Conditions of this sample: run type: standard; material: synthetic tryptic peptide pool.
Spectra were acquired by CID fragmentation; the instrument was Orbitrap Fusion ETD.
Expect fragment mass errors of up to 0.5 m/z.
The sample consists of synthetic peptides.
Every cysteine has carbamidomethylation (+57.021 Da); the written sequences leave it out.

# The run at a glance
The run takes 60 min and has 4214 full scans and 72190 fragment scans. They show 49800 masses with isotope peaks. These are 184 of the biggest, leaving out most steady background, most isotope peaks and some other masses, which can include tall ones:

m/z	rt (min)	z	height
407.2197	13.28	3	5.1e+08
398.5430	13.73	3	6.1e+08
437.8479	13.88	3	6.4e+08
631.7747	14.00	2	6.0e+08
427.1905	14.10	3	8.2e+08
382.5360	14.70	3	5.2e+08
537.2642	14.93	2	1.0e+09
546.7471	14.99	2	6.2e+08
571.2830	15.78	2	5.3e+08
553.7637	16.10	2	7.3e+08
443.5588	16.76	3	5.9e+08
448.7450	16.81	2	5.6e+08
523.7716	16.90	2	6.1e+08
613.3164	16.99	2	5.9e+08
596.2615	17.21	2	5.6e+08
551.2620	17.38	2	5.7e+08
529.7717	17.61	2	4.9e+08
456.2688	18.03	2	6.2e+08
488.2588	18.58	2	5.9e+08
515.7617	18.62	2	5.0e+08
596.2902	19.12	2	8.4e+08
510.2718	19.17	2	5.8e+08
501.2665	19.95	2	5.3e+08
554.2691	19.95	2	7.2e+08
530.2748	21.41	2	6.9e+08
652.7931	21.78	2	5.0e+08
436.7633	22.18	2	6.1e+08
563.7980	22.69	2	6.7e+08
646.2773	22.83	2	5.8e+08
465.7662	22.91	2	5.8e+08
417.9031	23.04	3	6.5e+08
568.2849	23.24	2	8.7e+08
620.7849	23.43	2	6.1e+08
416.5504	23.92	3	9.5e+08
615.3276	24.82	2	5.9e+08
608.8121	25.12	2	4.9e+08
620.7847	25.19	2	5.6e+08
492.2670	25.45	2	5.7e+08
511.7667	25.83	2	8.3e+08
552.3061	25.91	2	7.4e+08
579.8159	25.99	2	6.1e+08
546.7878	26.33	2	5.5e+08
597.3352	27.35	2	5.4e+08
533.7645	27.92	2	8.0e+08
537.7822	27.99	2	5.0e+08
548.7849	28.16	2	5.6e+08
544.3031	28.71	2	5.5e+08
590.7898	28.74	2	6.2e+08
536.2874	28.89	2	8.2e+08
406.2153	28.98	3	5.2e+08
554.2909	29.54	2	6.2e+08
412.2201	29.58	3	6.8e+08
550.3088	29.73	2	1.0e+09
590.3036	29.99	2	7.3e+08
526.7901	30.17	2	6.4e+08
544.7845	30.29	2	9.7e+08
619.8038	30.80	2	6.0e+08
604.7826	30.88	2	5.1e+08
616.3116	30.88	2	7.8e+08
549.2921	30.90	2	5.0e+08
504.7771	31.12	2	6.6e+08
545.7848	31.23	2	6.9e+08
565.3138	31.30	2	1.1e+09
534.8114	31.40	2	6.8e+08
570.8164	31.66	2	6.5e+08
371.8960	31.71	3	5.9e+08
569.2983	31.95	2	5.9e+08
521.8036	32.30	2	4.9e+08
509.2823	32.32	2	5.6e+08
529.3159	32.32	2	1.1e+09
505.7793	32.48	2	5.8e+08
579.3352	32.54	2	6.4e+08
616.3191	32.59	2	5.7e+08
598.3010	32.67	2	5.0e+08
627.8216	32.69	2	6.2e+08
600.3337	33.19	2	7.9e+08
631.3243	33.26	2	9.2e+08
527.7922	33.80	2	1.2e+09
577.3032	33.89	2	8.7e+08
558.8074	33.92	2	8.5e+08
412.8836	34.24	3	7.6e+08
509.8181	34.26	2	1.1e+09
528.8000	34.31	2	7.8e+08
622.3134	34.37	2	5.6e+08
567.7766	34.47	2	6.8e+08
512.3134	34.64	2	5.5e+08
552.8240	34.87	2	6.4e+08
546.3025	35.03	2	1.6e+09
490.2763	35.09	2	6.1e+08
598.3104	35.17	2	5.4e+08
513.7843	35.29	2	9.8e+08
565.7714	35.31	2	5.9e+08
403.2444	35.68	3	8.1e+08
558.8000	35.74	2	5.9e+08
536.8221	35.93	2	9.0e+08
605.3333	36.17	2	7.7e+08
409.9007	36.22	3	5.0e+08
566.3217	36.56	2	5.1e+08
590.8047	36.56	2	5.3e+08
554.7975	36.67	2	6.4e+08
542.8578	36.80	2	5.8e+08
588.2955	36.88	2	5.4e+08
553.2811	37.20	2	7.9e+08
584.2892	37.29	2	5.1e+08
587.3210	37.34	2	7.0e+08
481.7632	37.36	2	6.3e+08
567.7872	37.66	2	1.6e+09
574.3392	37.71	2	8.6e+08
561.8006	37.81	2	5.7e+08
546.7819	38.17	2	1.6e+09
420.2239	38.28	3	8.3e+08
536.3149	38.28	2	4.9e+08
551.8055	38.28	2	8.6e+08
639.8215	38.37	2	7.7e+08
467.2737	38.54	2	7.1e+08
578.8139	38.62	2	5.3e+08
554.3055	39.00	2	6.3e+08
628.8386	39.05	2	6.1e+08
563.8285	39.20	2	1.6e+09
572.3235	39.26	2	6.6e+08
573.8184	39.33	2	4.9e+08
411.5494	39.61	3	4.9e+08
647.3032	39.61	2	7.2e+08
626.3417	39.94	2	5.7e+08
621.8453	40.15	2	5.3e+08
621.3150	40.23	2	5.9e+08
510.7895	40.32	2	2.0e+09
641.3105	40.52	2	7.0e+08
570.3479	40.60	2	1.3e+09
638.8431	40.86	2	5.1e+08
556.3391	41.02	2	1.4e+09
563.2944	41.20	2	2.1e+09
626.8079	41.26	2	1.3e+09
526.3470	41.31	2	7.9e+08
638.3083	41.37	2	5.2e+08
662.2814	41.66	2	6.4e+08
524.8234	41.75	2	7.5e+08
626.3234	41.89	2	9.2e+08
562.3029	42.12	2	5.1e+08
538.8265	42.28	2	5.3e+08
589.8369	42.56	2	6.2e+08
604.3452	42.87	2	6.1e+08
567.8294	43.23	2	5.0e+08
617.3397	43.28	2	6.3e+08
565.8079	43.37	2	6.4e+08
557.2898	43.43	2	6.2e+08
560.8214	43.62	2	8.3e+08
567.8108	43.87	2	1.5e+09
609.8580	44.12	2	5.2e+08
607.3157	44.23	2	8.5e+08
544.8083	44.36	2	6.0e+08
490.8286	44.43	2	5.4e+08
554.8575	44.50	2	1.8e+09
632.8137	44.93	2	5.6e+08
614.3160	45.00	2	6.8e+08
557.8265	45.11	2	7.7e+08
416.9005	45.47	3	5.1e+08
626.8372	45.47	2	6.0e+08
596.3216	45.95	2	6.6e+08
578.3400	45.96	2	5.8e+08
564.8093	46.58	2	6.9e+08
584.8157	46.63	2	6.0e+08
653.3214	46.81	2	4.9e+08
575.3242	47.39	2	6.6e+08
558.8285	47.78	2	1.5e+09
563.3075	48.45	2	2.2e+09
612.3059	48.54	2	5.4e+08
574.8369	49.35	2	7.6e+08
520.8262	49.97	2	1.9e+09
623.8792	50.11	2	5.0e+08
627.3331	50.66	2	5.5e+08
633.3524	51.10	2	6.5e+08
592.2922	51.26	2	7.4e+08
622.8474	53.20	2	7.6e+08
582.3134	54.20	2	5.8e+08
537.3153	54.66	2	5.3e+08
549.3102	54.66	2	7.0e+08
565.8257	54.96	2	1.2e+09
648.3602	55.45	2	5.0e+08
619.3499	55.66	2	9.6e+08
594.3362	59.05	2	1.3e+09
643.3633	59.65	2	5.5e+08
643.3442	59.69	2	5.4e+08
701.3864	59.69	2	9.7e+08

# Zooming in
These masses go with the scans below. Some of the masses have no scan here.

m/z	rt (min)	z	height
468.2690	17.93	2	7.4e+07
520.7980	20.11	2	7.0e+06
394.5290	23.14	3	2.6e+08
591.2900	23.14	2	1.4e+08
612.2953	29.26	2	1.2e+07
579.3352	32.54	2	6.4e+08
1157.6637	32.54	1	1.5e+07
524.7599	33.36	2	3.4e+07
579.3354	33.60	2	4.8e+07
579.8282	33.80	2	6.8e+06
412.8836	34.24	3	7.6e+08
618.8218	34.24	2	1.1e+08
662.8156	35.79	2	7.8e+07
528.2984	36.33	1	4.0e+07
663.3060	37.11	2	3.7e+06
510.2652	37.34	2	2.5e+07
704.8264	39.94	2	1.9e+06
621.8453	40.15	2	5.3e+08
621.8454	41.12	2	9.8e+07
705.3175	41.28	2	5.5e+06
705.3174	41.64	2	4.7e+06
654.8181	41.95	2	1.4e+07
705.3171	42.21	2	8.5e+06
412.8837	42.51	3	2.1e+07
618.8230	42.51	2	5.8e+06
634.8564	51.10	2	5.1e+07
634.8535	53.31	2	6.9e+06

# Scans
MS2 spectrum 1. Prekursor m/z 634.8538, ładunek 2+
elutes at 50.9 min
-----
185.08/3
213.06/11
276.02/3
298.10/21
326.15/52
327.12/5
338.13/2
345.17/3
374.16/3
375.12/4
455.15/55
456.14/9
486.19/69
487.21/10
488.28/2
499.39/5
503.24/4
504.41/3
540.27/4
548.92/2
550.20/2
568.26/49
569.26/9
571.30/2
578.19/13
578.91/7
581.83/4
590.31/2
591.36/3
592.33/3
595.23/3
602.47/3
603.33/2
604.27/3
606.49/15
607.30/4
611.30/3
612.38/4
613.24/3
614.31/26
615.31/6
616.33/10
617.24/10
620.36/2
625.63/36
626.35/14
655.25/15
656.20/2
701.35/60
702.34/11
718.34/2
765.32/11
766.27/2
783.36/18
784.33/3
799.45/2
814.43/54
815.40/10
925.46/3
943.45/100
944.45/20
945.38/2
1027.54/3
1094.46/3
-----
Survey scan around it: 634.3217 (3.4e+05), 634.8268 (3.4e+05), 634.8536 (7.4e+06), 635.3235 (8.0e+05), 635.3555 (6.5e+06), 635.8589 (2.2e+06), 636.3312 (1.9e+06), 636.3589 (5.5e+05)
Ranking: {"[+26.0157]-IWELSQPLTR": 0.75}
Peak identities:
276.02 y(2)
298.10 a(2)
326.15 b(2)
455.15 b(3)
456.14 b(3) iso1
486.19 y(4)
487.21 y(4) iso1
540.27 a(4)
550.20 b(4)-H2O
568.26 b(4)
569.26 b(4) iso1
614.31 y(5)
615.31 y(5) iso1
625.63 precursor-H2O++
655.25 b(5)
656.20 b(5) iso1
701.35 y(6)
702.34 y(6) iso1
765.32 b(6)-H2O
783.36 b(6)
784.33 b(6) iso1
814.43 y(7)
815.40 y(7) iso1
925.46 y(8)-H2O
943.45 y(8)
944.45 y(8) iso1
1094.46 b(9)

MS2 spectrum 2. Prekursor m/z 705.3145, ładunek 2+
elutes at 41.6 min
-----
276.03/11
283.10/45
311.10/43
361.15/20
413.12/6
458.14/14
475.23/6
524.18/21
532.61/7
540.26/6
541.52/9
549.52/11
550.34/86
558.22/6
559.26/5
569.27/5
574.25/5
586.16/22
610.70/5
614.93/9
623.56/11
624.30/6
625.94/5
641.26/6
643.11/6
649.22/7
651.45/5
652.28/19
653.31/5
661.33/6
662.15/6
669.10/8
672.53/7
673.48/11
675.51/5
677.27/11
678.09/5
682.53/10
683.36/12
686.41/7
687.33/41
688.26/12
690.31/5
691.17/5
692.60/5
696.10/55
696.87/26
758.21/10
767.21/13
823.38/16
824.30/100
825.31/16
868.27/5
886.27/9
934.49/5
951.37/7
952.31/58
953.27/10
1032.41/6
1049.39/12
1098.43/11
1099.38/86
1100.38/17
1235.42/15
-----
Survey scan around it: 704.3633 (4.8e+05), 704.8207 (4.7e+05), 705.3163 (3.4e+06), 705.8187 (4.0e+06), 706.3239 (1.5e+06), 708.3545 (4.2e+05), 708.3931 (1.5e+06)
Ranking: {"YFFQGN[+0.9840]QYWR": 0.95}
Peak identities:
283.10 a(2)
311.10 b(2)
361.15 y(2)
458.14 b(3)
524.18 y(3)
550.34 y(8)++
558.22 a(4)
569.27 b(4)-NH3
586.16 b(4)
643.11 b(5)
652.28 y(4)
653.31 y(4) iso1
696.10 precursor-H2O++
758.21 b(6)
767.21 y(5)
824.30 y(6)
825.31 y(6) iso1
868.27 b(7)-H2O
886.27 b(7)
952.31 y(7)
953.27 y(7) iso1
1032.41 b(8)-NH3
1049.39 b(8)
1099.38 y(8)
1100.38 y(8) iso1
1235.42 b(9)

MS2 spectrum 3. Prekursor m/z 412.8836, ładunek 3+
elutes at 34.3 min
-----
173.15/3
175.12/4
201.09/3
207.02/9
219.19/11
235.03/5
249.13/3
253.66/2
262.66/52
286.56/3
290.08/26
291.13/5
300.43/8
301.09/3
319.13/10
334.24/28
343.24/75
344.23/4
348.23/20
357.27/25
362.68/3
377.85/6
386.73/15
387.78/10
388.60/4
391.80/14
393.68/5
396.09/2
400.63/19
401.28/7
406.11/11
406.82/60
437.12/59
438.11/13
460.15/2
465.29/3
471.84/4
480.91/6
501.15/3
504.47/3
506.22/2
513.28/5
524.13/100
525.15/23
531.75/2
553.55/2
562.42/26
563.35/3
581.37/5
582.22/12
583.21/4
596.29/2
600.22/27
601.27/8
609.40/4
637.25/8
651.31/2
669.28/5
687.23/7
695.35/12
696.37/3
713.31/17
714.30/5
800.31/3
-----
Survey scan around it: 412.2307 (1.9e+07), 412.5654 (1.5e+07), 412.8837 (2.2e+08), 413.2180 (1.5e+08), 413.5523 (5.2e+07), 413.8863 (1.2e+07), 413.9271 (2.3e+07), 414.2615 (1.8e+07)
Ranking: {"LYHVSISFDR": 0.99}
Peak identities:
175.12 y(1)
219.19 y(3)++
249.13 a(2)
262.66 y(4)++
290.08 y(2)
319.13 y(5)++
348.23 b(6)-H2O++
357.27 b(6)++
362.68 y(6)++
391.80 b(7)-H2O++
396.09 b(3)-H2O
400.63 b(7)++
406.82 precursor-H2O+++
437.12 y(3)
438.11 y(3) iso1
513.28 b(4)
524.13 y(4)
525.15 y(4) iso1
531.75 b(9)++
562.42 y(9)++
582.22 b(5)-H2O
583.21 b(5)-H2O iso1
600.22 b(5)
601.27 b(5) iso1
637.25 y(5)
695.35 b(6)-H2O
696.37 b(6)-H2O iso1
713.31 b(6)
714.30 b(6) iso1
800.31 b(7)

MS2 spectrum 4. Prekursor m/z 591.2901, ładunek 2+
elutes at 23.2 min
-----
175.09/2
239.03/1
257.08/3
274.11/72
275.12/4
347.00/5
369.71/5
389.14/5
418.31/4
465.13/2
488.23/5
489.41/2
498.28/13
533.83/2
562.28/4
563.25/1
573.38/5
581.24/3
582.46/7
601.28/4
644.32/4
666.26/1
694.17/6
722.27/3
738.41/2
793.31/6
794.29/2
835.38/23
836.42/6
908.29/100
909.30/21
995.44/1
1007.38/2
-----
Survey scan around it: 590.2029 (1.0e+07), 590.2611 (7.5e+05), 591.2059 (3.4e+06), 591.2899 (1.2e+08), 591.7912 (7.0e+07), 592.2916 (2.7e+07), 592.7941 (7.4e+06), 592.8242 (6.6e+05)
Ranking: {"GECPHLVDVR": 0.99}
Peak identities:
175.09 y(1)
257.08 y(2)-NH3
274.11 y(2)
347.00 b(3)
369.71 y(6)++
389.14 y(3)
418.31 y(7)++
488.23 y(4)
489.41 y(4) iso1
498.28 y(8)++
581.24 b(5)
601.28 y(5)
694.17 b(6)
738.41 y(6)
793.31 b(7)
794.29 b(7) iso1
835.38 y(7)
836.42 y(7) iso1
908.29 b(8)
909.30 b(8) iso1
995.44 y(8)
1007.38 b(9)

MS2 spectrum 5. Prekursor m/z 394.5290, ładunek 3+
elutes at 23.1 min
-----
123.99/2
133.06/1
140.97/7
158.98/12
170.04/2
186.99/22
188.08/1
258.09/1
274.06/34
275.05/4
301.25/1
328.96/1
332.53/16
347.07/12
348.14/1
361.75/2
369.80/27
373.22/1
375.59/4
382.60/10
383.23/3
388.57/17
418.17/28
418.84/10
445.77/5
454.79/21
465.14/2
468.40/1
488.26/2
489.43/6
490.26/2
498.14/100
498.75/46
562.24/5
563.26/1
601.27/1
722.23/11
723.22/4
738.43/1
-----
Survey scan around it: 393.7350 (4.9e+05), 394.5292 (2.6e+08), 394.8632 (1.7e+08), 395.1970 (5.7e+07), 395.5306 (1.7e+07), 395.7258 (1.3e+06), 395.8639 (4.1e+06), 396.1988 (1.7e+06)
The same neutral mass as scan 4, at another charge and at about the same time. The peaks in common include that scan's b(3), y(2), y(4), y(5), y(6), y(6)++, y(7)++ and y(8)++.
Ranking: {"GECPHLVDVR": 0.99}
Peak identities:
158.98 a(2)
186.99 b(2)
274.06 y(2)
332.53 y(8)+++
347.07 b(3)
369.80 y(6)++
375.59 y(9)+++
418.17 y(7)++
445.77 b(8)-H2O++
454.79 b(8)++
488.26 y(4)
489.43 y(8)-H2O++
498.14 y(8)++
601.27 y(5)
738.43 y(6)

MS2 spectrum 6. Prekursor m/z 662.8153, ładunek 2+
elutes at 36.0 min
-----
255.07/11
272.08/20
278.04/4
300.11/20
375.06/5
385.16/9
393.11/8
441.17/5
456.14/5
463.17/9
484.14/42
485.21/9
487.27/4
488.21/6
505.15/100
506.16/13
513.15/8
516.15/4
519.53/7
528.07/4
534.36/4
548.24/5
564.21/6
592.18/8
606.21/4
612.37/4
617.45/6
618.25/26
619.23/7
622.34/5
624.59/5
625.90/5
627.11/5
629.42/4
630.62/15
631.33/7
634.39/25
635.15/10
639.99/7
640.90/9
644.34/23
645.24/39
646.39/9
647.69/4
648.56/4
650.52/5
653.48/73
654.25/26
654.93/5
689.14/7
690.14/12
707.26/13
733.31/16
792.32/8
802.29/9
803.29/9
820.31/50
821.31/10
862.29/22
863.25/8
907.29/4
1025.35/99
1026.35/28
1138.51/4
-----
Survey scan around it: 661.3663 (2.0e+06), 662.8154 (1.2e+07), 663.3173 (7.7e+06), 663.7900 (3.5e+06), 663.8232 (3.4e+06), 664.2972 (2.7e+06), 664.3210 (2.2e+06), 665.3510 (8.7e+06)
Ranking: {"WLYEDIPNM[+15.9949]K": 0.98}
Peak identities:
272.08 a(2)
300.11 b(2)
463.17 b(3)
487.27 y(4)-H2O
488.21 y(4)-NH3
505.15 y(4)
506.16 y(4) iso1
513.15 y(8)++
564.21 a(4)
592.18 b(4)
618.25 y(5)
619.23 y(5) iso1
653.48 precursor-H2O++
689.14 b(5)-H2O
707.26 b(5)
733.31 y(6)
792.32 a(6)
802.29 b(6)-H2O
820.31 b(6)
821.31 b(6) iso1
862.29 y(7)
863.25 y(7) iso1
1025.35 y(8)
1026.35 y(8) iso1
1138.51 y(9)

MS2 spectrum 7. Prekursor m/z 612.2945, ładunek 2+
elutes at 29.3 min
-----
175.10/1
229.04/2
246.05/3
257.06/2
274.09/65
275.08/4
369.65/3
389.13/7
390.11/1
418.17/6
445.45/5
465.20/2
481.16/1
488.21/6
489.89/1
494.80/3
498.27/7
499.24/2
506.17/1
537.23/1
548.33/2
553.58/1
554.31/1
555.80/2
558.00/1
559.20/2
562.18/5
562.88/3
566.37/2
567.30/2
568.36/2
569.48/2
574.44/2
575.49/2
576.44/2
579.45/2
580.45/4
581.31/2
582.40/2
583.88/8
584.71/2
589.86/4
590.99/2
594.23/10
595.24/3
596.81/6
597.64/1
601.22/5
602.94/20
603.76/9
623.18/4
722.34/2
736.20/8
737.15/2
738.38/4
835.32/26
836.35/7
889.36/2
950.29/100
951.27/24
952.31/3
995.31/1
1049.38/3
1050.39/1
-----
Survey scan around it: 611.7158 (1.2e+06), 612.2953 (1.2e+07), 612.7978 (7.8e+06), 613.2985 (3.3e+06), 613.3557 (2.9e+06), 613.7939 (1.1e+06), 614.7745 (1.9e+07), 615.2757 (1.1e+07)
Compared with scan 4, this peptide measures about 42.01 Da heavier. Recurring here: scan 4's y(2), y(4), y(5), y(6), y(6)++ and y(8)++. Moved by the same mass: that scan's b(5) to 623.18, b(6) to 736.20, b(8) to 950.29, b(9) to 1049.38.
Ranking: {"[+42.0106]-GECPHLVDVR": 0.99}
Peak identities:
274.09 y(2)
369.65 y(6)++
488.21 y(4)
498.27 y(8)++
562.88 y(9)++
601.22 y(5)
602.94 precursor-H2O++
623.18 b(5)
736.20 b(6)
737.15 b(6) iso1
738.38 y(6)
835.32 b(7) or y(7)
950.29 b(8)
951.27 b(8) iso1
1049.38 b(9)
1050.39 b(9) iso1

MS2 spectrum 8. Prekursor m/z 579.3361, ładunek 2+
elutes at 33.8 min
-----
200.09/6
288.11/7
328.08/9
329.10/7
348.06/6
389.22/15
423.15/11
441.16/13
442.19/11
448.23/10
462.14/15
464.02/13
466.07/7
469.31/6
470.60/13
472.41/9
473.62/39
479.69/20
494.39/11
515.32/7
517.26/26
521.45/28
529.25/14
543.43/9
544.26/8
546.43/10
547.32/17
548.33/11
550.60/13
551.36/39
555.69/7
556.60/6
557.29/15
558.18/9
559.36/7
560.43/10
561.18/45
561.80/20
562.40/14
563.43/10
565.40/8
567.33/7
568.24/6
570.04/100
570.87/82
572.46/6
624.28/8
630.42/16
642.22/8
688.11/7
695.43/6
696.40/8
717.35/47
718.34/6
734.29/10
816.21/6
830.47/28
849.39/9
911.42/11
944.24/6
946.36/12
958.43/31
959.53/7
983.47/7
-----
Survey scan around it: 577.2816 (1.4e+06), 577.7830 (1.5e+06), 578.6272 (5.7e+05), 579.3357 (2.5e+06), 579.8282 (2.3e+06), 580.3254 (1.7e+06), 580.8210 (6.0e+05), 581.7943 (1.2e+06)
Ranking: {"AQQLSLQTLR": 0.99}
Peak identities:
200.09 b(2)
288.11 y(2)
328.08 b(3)
389.22 y(3)
423.15 b(4)-H2O
441.16 b(4)
479.69 y(8)++
517.26 y(4)
570.04 precursor-H2O++
624.28 b(6)-NH3
630.42 y(5)
717.35 y(6)
718.34 y(6) iso1
830.47 y(7)
958.43 y(8)
959.53 y(8) iso1
983.47 b(9)

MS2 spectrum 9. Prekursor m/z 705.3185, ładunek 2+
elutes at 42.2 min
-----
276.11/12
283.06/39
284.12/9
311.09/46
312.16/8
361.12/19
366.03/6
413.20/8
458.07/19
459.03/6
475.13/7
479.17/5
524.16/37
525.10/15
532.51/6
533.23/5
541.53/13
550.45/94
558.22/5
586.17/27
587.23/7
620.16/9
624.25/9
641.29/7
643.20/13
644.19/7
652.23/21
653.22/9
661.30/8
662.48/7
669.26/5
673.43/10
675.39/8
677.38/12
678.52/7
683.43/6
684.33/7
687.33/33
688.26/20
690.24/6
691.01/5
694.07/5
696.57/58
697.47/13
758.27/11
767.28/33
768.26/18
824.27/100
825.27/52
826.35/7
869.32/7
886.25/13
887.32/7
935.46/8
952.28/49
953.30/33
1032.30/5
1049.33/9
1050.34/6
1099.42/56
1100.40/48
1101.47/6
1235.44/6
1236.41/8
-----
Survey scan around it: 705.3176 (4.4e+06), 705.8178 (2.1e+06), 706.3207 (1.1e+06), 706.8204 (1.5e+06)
Same precursor as scan 2. Shared peaks include that scan's y(2), y(3), y(4), y(5), y(6), y(7), y(8) and y(8)++.
Ranking: {"YFFQGN[+0.9840]QYWR": 0.95}
Peak identities:
283.06 a(2)
311.09 b(2)
361.12 y(2)
458.07 b(3)
459.03 b(3) iso1
524.16 y(3)
525.10 y(3) iso1
550.45 y(8)++
558.22 a(4)
586.17 b(4)
587.23 b(4) iso1
643.20 b(5)
644.19 b(5) iso1
652.23 y(4)
653.22 y(4) iso1
696.57 precursor-H2O++
758.27 b(6)
767.28 y(5)
768.26 y(5) iso1
824.27 y(6)
825.27 y(6) iso1
869.32 b(7)-NH3
886.25 b(7)
887.32 b(7) iso1
952.28 y(7)
953.30 y(7) iso1
1032.30 b(8)-NH3
1049.33 b(8)
1050.34 b(8) iso1
1099.42 y(8)
1100.40 y(8) iso1
1235.44 b(9)

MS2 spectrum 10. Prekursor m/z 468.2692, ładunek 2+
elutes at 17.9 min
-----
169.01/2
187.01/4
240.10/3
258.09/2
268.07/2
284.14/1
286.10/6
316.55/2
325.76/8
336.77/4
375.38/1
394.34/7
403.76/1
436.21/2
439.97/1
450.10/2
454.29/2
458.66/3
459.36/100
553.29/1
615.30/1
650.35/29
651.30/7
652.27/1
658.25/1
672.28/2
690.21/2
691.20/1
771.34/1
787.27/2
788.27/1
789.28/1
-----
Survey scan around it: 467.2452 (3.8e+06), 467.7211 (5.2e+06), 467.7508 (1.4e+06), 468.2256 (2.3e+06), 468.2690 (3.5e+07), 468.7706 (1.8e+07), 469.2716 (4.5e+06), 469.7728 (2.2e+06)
Ranking: {"EGVPVAVHK": 0.99}
Peak identities:
187.01 b(2)
268.07 b(3)-H2O
284.14 y(2)
286.10 b(3)
325.76 y(6)++
459.36 precursor-H2O++
650.35 y(6)
651.30 y(6) iso1

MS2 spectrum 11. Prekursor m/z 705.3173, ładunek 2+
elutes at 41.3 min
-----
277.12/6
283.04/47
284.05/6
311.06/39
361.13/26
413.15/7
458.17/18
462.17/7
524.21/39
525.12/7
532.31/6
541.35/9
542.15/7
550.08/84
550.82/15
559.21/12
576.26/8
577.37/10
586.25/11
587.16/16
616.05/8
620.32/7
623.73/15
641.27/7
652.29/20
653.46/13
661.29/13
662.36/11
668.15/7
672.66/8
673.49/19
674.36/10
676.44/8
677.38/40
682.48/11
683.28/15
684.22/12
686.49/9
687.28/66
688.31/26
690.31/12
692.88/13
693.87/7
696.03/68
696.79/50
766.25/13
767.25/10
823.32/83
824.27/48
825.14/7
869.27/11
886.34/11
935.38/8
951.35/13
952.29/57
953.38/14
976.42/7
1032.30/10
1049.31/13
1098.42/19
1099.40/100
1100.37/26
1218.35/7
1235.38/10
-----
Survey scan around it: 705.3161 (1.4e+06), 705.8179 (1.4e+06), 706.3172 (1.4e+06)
The same precursor as scan 9. A modification may sit on another residue here, which would move the fragments between the two sites. Shared peaks include that scan's b(8), b(9), y(2), y(3), y(4), y(7), y(8) and y(8)++.
Ranking: {"YFFQ[+0.9840]GNQYWR": 0.65, "YFFQGN[+0.9840]QYWR": 0.30, "YFFQGNQ[+0.9840]YWR": 0.05}
The doubt is over which residue is modified.
Peak identities, assuming the first:
283.04 a(2)
311.06 b(2)
361.13 y(2)
458.17 b(3)
524.21 y(3)
525.12 y(3) iso1
550.08 y(8)++
559.21 a(4)
587.16 b(4)
623.73 y(9)++
652.29 y(4)
696.03 precursor-H2O++
766.25 y(5)
823.32 y(6)
824.27 y(6) iso1
869.27 b(7)-NH3
886.34 b(7)
935.38 y(7)-NH3
952.29 y(7)
953.38 y(7) iso1
1032.30 b(8)-NH3
1049.31 b(8)
1099.40 y(8)
1100.37 y(8) iso1
1218.35 b(9)-NH3
1235.38 b(9)

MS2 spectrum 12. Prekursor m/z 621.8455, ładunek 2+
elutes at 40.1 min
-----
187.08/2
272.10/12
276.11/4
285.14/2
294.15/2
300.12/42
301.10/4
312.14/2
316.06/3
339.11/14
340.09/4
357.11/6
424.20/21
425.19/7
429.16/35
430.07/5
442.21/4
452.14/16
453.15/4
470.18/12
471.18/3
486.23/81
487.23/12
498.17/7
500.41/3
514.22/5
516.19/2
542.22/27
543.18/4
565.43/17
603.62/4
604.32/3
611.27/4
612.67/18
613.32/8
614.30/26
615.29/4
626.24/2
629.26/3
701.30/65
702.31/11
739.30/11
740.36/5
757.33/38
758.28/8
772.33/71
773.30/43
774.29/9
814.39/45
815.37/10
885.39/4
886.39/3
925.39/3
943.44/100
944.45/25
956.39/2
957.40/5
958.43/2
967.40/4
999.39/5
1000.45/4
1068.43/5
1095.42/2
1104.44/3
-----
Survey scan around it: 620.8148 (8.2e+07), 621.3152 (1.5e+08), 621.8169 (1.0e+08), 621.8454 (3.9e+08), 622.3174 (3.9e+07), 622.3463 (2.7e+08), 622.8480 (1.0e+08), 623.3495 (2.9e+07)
Ranking: {"IWELSQPLTR": 0.99}
Peak identities:
272.10 a(2)
276.11 y(2)
300.12 b(2)
429.16 b(3)
430.07 b(3) iso1
486.23 y(4)
487.23 y(4) iso1
514.22 a(4)
542.22 b(4)
543.18 b(4) iso1
565.43 y(9)++
611.27 b(5)-H2O
612.67 precursor-H2O++
614.30 y(5)
615.29 y(5) iso1
629.26 b(5)
701.30 y(6)
702.31 y(6) iso1
739.30 b(6)-H2O
757.33 b(6)
758.28 b(6) iso1
814.39 y(7)
815.37 y(7) iso1
925.39 y(8)-H2O
943.44 y(8)
944.45 y(8) iso1
967.40 b(8)
1068.43 b(9)

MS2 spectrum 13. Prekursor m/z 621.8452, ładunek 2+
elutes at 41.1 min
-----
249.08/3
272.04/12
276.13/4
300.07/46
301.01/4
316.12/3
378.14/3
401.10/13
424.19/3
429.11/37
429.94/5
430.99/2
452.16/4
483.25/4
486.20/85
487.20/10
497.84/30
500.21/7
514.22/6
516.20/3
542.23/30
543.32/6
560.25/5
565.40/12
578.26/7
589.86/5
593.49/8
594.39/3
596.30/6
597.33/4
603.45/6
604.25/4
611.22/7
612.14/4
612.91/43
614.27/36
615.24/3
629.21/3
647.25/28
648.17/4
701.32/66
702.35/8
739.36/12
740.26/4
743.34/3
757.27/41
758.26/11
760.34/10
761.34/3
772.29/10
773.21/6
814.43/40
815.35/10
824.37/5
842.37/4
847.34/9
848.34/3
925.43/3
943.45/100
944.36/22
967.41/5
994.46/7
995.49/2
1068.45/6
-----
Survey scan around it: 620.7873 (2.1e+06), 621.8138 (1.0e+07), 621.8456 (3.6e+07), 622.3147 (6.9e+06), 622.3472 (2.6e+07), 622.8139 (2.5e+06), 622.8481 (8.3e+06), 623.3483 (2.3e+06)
Same precursor as scan 12. Recurring here: that scan's b(9), y(2), y(4), y(5), y(6), y(7), y(8) and y(9)++.
Ranking: {"IWELSQPLTR": 0.99}
Peak identities:
272.04 a(2)
276.13 y(2)
300.07 b(2)
401.10 a(3)
429.11 b(3)
429.94 b(3) iso1
486.20 y(4)
487.20 y(4) iso1
514.22 a(4)
542.23 b(4)
543.32 b(4) iso1
565.40 y(9)++
596.30 y(5)-H2O
611.22 b(5)-H2O
612.91 precursor-H2O++
614.27 y(5)
615.24 y(5) iso1
629.21 b(5)
701.32 y(6)
702.35 y(6) iso1
739.36 b(6)-H2O
757.27 b(6)
758.26 b(6) iso1
814.43 y(7)
815.35 y(7) iso1
925.43 y(8)-H2O
943.45 y(8)
944.36 y(8) iso1
967.41 b(8)
1068.45 b(9)

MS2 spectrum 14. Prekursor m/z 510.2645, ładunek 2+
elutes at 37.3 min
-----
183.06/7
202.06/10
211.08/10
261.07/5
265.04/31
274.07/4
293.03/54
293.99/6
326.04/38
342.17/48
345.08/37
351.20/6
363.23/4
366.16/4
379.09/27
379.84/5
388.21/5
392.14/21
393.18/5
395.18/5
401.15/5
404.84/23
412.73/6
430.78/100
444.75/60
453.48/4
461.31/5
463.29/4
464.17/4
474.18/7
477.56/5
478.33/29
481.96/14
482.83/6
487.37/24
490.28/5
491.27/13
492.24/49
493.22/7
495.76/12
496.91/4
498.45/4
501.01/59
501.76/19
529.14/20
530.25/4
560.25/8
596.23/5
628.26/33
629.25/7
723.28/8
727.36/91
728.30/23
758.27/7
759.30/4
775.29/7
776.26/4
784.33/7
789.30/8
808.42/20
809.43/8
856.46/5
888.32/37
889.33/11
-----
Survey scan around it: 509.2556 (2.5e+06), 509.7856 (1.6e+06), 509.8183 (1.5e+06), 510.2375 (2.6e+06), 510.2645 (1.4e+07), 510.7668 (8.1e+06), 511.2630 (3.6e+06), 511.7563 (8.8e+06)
Ranking: {"YEVVHM[+15.9949]LL": 0.99}
Peak identities:
265.04 a(2)
293.03 b(2)
392.14 b(3) or y(3)
444.75 b(7)++
491.27 b(4)
501.01 precursor-H2O++
529.14 y(4)
530.25 y(4) iso1
628.26 y(5)
629.25 y(5) iso1
727.36 y(6)
728.30 y(6) iso1
775.29 b(6)
776.26 b(6) iso1
856.46 y(7)
888.32 b(7)
889.33 b(7) iso1

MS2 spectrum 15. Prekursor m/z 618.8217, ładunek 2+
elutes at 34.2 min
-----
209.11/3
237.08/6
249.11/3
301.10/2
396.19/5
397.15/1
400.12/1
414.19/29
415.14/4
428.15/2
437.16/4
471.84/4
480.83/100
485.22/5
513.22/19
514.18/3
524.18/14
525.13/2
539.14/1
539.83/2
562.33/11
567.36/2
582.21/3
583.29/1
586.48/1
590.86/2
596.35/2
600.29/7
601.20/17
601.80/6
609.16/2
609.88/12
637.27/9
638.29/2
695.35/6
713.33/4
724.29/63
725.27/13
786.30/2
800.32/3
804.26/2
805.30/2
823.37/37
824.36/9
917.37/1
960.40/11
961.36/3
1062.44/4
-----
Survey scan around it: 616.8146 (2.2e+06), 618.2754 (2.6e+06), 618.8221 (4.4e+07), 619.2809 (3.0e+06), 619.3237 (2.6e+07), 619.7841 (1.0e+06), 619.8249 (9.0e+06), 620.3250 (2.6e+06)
The same neutral mass as scan 3, in a different charge state and at about the same time. The peaks in common include that scan's b(4), b(5), b(6), b(7), y(3), y(4), y(5) and y(9)++.
Ranking: {"LYHVSISFDR": 0.99}
Peak identities:
249.11 a(2)
396.19 b(3)-H2O
397.15 b(3)-H2O iso1
414.19 b(3)
415.14 b(3) iso1
437.16 y(3)
480.83 y(8)++
485.22 a(4)
513.22 b(4)
514.18 b(4) iso1
524.18 y(4)
525.13 y(4) iso1
562.33 y(9)++
582.21 b(5)-H2O
583.29 b(5)-H2O iso1
600.29 b(5)
609.88 precursor-H2O++
637.27 y(5)
638.29 y(5) iso1
695.35 b(6)-H2O
713.33 b(6)
724.29 y(6)
725.27 y(6) iso1
800.32 b(7)
823.37 y(7)
824.36 y(7) iso1
960.40 y(8)
961.36 y(8) iso1
1062.44 b(9)

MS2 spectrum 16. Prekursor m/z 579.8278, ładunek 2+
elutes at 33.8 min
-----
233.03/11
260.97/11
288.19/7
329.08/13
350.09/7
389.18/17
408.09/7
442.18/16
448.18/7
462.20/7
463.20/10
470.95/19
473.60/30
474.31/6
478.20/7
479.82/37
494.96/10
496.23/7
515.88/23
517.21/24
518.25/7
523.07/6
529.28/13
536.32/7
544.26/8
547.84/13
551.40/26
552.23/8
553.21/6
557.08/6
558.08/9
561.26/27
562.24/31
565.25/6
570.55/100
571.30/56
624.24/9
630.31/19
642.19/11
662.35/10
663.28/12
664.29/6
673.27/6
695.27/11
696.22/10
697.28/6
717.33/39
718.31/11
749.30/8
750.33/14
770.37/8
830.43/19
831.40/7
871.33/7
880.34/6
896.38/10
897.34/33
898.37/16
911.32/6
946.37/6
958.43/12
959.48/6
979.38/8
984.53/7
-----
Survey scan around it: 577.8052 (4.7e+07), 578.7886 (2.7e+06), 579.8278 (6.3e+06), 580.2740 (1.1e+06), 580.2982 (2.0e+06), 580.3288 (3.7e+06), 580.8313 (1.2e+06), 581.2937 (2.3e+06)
Compared with scan 8, the neutral mass is about 0.98 Da heavier. Recurring here: scan 8's y(2), y(3), y(4), y(5), y(6), y(7), y(8) and y(8)++.
Ranking: {"AQ[+0.9840]QLSLQTLR": 0.95}
Peak identities:
288.19 y(2)
329.08 b(3)
389.18 y(3)
442.18 b(4)
479.82 y(8)++
517.21 y(4)
518.25 y(4) iso1
529.28 b(5)
544.26 y(9)++
570.55 precursor-H2O++
624.24 b(6)-H2O
630.31 y(5)
642.19 b(6)
717.33 y(6)
718.31 y(6) iso1
770.37 b(7)
830.43 y(7)
831.40 y(7) iso1
871.33 b(8)
958.43 y(8)
959.48 y(8) iso1
984.53 b(9)

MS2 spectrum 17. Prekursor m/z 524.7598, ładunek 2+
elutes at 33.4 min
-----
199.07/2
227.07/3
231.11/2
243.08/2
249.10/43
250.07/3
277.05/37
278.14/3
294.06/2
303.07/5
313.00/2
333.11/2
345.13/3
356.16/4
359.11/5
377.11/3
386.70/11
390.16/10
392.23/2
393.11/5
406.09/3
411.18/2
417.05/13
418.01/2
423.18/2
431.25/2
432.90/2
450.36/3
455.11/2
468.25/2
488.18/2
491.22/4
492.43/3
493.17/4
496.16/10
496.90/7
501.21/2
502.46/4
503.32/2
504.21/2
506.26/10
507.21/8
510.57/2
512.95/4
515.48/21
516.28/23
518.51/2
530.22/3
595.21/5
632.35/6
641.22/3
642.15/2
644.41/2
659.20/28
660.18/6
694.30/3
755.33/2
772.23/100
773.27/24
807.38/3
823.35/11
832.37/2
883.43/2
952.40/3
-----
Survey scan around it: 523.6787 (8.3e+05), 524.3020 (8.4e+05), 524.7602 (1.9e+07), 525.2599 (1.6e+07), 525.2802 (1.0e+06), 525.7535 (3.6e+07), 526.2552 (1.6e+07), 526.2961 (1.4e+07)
Ranking: {"YIIELNHM[+15.9949]": 0.99}
Peak identities:
249.10 a(2)
277.05 b(2)
303.07 y(2)
386.70 y(6)++
390.16 b(3)
417.05 y(3)
418.01 y(3) iso1
491.22 a(4)
501.21 b(4)-H2O
515.48 precursor-H2O++
530.22 y(4)
632.35 b(5)
641.22 y(5)-H2O
659.20 y(5)
660.18 y(5) iso1
772.23 y(6)
773.27 y(6) iso1
883.43 b(7)

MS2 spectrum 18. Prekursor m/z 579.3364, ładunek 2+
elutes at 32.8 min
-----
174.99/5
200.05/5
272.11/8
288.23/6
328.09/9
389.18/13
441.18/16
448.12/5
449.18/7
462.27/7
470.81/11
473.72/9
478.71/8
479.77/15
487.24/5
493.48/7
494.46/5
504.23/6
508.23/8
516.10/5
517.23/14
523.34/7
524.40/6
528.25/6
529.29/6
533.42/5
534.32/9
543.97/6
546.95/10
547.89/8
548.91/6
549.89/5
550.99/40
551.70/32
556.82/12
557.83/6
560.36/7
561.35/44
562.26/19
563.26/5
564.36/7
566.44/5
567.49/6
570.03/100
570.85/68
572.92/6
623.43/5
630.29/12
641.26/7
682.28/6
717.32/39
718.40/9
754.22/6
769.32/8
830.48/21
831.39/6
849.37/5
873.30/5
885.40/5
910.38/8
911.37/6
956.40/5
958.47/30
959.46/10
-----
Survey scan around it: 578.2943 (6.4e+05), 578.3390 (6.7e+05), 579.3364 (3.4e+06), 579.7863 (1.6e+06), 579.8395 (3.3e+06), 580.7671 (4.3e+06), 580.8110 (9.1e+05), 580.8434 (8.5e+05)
The same precursor as scan 8. Recurring here: scan 8's y(2), y(3), y(4), y(5), y(6), y(7), y(8) and y(8)++.
Ranking: {"AQQLSLQTLR": 0.99}
Peak identities:
174.99 y(1)
200.05 b(2)
288.23 y(2)
328.09 b(3)
389.18 y(3)
441.18 b(4)
470.81 y(8)-H2O++
479.77 y(8)++
517.23 y(4)
528.25 b(5)
570.03 precursor-H2O++
630.29 y(5)
641.26 b(6)
717.32 y(6)
718.40 y(6) iso1
769.32 b(7)
830.48 y(7)
831.39 y(7) iso1
958.47 y(8)
959.46 y(8) iso1

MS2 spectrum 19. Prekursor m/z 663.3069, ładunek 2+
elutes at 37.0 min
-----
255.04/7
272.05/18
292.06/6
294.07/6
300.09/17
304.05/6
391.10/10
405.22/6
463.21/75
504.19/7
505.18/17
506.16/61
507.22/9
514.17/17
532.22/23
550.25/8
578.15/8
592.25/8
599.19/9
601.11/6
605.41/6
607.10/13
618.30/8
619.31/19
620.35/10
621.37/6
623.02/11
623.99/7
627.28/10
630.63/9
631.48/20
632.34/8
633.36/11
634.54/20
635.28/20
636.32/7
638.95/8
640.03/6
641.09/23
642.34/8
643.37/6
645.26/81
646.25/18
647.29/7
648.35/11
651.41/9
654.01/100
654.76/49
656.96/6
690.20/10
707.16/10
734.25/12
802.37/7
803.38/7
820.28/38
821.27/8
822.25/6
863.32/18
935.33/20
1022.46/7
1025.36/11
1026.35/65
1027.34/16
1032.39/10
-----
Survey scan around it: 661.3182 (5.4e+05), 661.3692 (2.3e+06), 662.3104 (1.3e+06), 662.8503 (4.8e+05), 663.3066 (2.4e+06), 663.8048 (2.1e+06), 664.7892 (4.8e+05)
Relative to scan 6, the neutral mass is about 0.98 Da heavier. Recurring here: that scan's b(2), b(3), b(4), b(5) and b(6).
Ranking: {"WLYEDIPN[+0.9840]M[+15.9949]K": 0.98}
Peak identities:
272.05 a(2)
294.07 y(2)
300.09 b(2)
391.10 y(3)-H2O
463.21 b(3)
506.16 y(4)
507.22 y(4) iso1
592.25 b(4)
619.31 y(5)
654.01 precursor-H2O++
707.16 b(5)
734.25 y(6)
802.37 b(6)-H2O
820.28 b(6)
821.27 b(6) iso1
863.32 y(7)
1026.35 y(8)
1027.34 y(8) iso1
1032.39 b(8)

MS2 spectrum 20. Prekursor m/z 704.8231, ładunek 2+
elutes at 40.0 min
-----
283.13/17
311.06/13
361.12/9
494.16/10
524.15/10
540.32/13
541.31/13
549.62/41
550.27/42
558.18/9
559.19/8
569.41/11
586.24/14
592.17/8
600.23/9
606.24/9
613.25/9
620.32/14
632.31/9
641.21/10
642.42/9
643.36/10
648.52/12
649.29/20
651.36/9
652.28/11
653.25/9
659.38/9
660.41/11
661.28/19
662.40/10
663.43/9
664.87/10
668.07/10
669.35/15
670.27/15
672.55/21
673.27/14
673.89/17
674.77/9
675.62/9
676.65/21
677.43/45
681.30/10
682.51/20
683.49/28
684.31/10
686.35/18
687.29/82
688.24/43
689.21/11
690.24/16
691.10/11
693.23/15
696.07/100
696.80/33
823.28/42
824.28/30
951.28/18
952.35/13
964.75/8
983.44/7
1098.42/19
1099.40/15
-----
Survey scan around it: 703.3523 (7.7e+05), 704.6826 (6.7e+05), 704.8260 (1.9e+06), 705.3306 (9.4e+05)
Relative to scan 2, this peptide measures about 0.98 Da lighter. The peaks in common include that scan's b(2), b(4), b(5), y(2), y(3) and y(4).
Ranking: {"YFFQGNQYWR": 0.99}
Peak identities:
283.13 a(2)
311.06 b(2)
361.12 y(2)
524.15 y(3)
549.62 y(8)++
558.18 a(4)
586.24 b(4)
643.36 b(5)
652.28 y(4)
696.07 precursor-H2O++
696.80 precursor-NH3++
823.28 y(6)
951.28 y(7)
952.35 y(7) iso1
1098.42 y(8)
1099.40 y(8) iso1

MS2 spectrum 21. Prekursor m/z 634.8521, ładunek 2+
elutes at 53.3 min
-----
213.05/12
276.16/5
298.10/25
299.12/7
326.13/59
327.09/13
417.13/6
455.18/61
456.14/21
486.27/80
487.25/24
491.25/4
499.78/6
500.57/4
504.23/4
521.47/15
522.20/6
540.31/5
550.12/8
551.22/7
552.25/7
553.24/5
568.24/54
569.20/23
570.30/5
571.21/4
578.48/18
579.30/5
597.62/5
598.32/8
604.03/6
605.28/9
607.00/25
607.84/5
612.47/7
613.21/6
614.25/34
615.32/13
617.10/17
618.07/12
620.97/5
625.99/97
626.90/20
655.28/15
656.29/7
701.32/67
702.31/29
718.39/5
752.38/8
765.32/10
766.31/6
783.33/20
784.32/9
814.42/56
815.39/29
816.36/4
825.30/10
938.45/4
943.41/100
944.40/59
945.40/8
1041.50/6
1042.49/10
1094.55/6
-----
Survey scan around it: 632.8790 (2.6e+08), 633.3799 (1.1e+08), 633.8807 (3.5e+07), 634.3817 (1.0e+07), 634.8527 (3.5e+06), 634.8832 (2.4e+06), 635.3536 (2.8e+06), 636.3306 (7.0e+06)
Against scan 12, the neutral mass is about 26.01 Da heavier. The peaks in common include scan 12's y(2), y(4), y(5), y(6), y(7) and y(8). Shifted by that mass: scan 12's b(2) to 326.13, b(3) to 455.18, b(4) to 568.24, b(5) to 655.28, b(6) to 783.33.
Ranking: {"[+26.0157]-IWELSQPLTR": 0.70}
Peak identities:
276.16 y(2)
298.10 a(2)
326.13 b(2)
455.18 b(3)
456.14 b(3) iso1
486.27 y(4)
487.25 y(4) iso1
540.31 a(4)
550.12 b(4)-H2O
568.24 b(4)
569.20 b(4) iso1
614.25 y(5)
615.32 y(5) iso1
625.99 precursor-H2O++
655.28 b(5)
656.29 b(5) iso1
701.32 y(6)
702.31 y(6) iso1
765.32 b(6)-H2O
783.33 b(6)
784.32 b(6) iso1
814.42 y(7)
815.39 y(7) iso1
943.41 y(8)
944.40 y(8) iso1
1094.55 b(9)

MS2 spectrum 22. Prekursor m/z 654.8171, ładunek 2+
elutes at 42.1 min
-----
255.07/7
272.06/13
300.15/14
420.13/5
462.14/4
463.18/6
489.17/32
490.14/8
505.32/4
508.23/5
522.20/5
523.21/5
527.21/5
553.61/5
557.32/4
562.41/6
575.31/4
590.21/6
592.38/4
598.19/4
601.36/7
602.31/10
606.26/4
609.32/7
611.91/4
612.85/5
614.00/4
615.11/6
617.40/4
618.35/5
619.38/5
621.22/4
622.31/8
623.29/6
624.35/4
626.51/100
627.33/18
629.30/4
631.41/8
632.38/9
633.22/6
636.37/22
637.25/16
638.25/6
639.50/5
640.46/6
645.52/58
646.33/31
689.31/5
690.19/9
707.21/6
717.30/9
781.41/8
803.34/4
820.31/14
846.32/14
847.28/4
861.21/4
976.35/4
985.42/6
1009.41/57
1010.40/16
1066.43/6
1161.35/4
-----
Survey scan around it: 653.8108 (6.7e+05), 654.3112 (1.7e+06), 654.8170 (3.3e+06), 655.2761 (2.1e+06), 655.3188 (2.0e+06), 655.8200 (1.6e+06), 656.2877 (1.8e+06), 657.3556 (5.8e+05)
Compared with scan 6, the neutral mass is about 16.00 Da lighter. Shared peaks include that scan's b(2), b(3), b(5) and b(6). Moved by the same mass: that scan's y(4) to 489.17, y(5) to 602.31, y(6) to 717.30, y(7) to 846.32, y(8) to 1009.41.
Ranking: {"WLYEDIPNMK": 0.99}
Peak identities:
272.06 a(2)
300.15 b(2)
463.18 b(3)
489.17 y(4)
490.14 y(4) iso1
505.32 y(8)++
602.31 y(5)
645.52 precursor-H2O++
689.31 b(5)-H2O
690.19 b(5)-NH3
707.21 b(5)
717.30 y(6)
820.31 b(6)
846.32 y(7)
847.28 y(7) iso1
1009.41 y(8)
1010.40 y(8) iso1

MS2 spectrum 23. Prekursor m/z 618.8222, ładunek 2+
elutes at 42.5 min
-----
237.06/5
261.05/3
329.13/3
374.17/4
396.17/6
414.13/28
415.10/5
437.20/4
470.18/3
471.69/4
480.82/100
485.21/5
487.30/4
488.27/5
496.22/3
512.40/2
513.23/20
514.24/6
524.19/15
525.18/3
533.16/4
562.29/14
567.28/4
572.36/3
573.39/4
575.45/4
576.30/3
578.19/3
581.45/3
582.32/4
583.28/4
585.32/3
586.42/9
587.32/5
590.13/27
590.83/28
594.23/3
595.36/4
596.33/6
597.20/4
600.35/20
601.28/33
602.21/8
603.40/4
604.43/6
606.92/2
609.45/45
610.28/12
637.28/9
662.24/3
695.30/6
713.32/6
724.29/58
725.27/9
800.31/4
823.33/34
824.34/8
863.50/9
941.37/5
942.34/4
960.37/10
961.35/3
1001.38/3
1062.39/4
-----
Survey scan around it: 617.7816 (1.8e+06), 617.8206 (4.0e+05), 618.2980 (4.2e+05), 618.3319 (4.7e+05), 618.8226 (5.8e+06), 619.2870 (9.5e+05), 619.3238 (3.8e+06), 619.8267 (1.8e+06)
The same neutral mass as scan 3, at another charge, but 8 min later. Recurring here: scan 3's b(4), b(5), b(6), b(7), y(3), y(4), y(5) and y(9)++.
Ranking: {"LYHVSISFDR": 0.99}
Peak identities:
396.17 b(3)-H2O
414.13 b(3)
415.10 b(3) iso1
437.20 y(3)
480.82 y(8)++
485.21 a(4)
513.23 b(4)
514.24 b(4) iso1
524.19 y(4)
525.18 y(4) iso1
562.29 y(9)++
582.32 b(5)-H2O
600.35 b(5)
609.45 precursor-H2O++
637.28 y(5)
695.30 b(6)-H2O
713.32 b(6)
724.29 y(6)
725.27 y(6) iso1
800.31 b(7)
823.33 y(7)
824.34 y(7) iso1
960.37 y(8)
961.35 y(8) iso1
1062.39 b(9)

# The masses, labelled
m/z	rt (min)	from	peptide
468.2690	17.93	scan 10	EGVPVAVHK
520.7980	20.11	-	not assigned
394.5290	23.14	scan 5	GECPHLVDVR
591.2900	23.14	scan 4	GECPHLVDVR
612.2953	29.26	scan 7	[+42.0106]-GECPHLVDVR
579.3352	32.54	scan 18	AQQLSLQTLR
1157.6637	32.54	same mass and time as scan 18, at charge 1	AQQLSLQTLR
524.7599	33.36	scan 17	YIIELNHM[+15.9949]
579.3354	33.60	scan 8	AQQLSLQTLR
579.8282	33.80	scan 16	AQ[+0.9840]QLSLQTLR
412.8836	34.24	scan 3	LYHVSISFDR
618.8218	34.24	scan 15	LYHVSISFDR
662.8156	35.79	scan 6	WLYEDIPNM[+15.9949]K
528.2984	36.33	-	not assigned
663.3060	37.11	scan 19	WLYEDIPN[+0.9840]M[+15.9949]K
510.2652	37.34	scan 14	YEVVHM[+15.9949]LL
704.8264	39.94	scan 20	YFFQGNQYWR
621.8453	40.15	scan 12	IWELSQPLTR
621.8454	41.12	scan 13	IWELSQPLTR
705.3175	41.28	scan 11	YFFQ[+0.9840]GNQYWR (site uncertain)
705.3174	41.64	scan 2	YFFQGN[+0.9840]QYWR
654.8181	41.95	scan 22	WLYEDIPNMK
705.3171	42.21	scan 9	YFFQGN[+0.9840]QYWR
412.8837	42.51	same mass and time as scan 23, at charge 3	LYHVSISFDR
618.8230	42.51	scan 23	LYHVSISFDR
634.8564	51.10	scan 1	[+26.0157]-IWELSQPLTR (uncertain)
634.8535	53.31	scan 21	[+26.0157]-IWELSQPLTR (uncertain)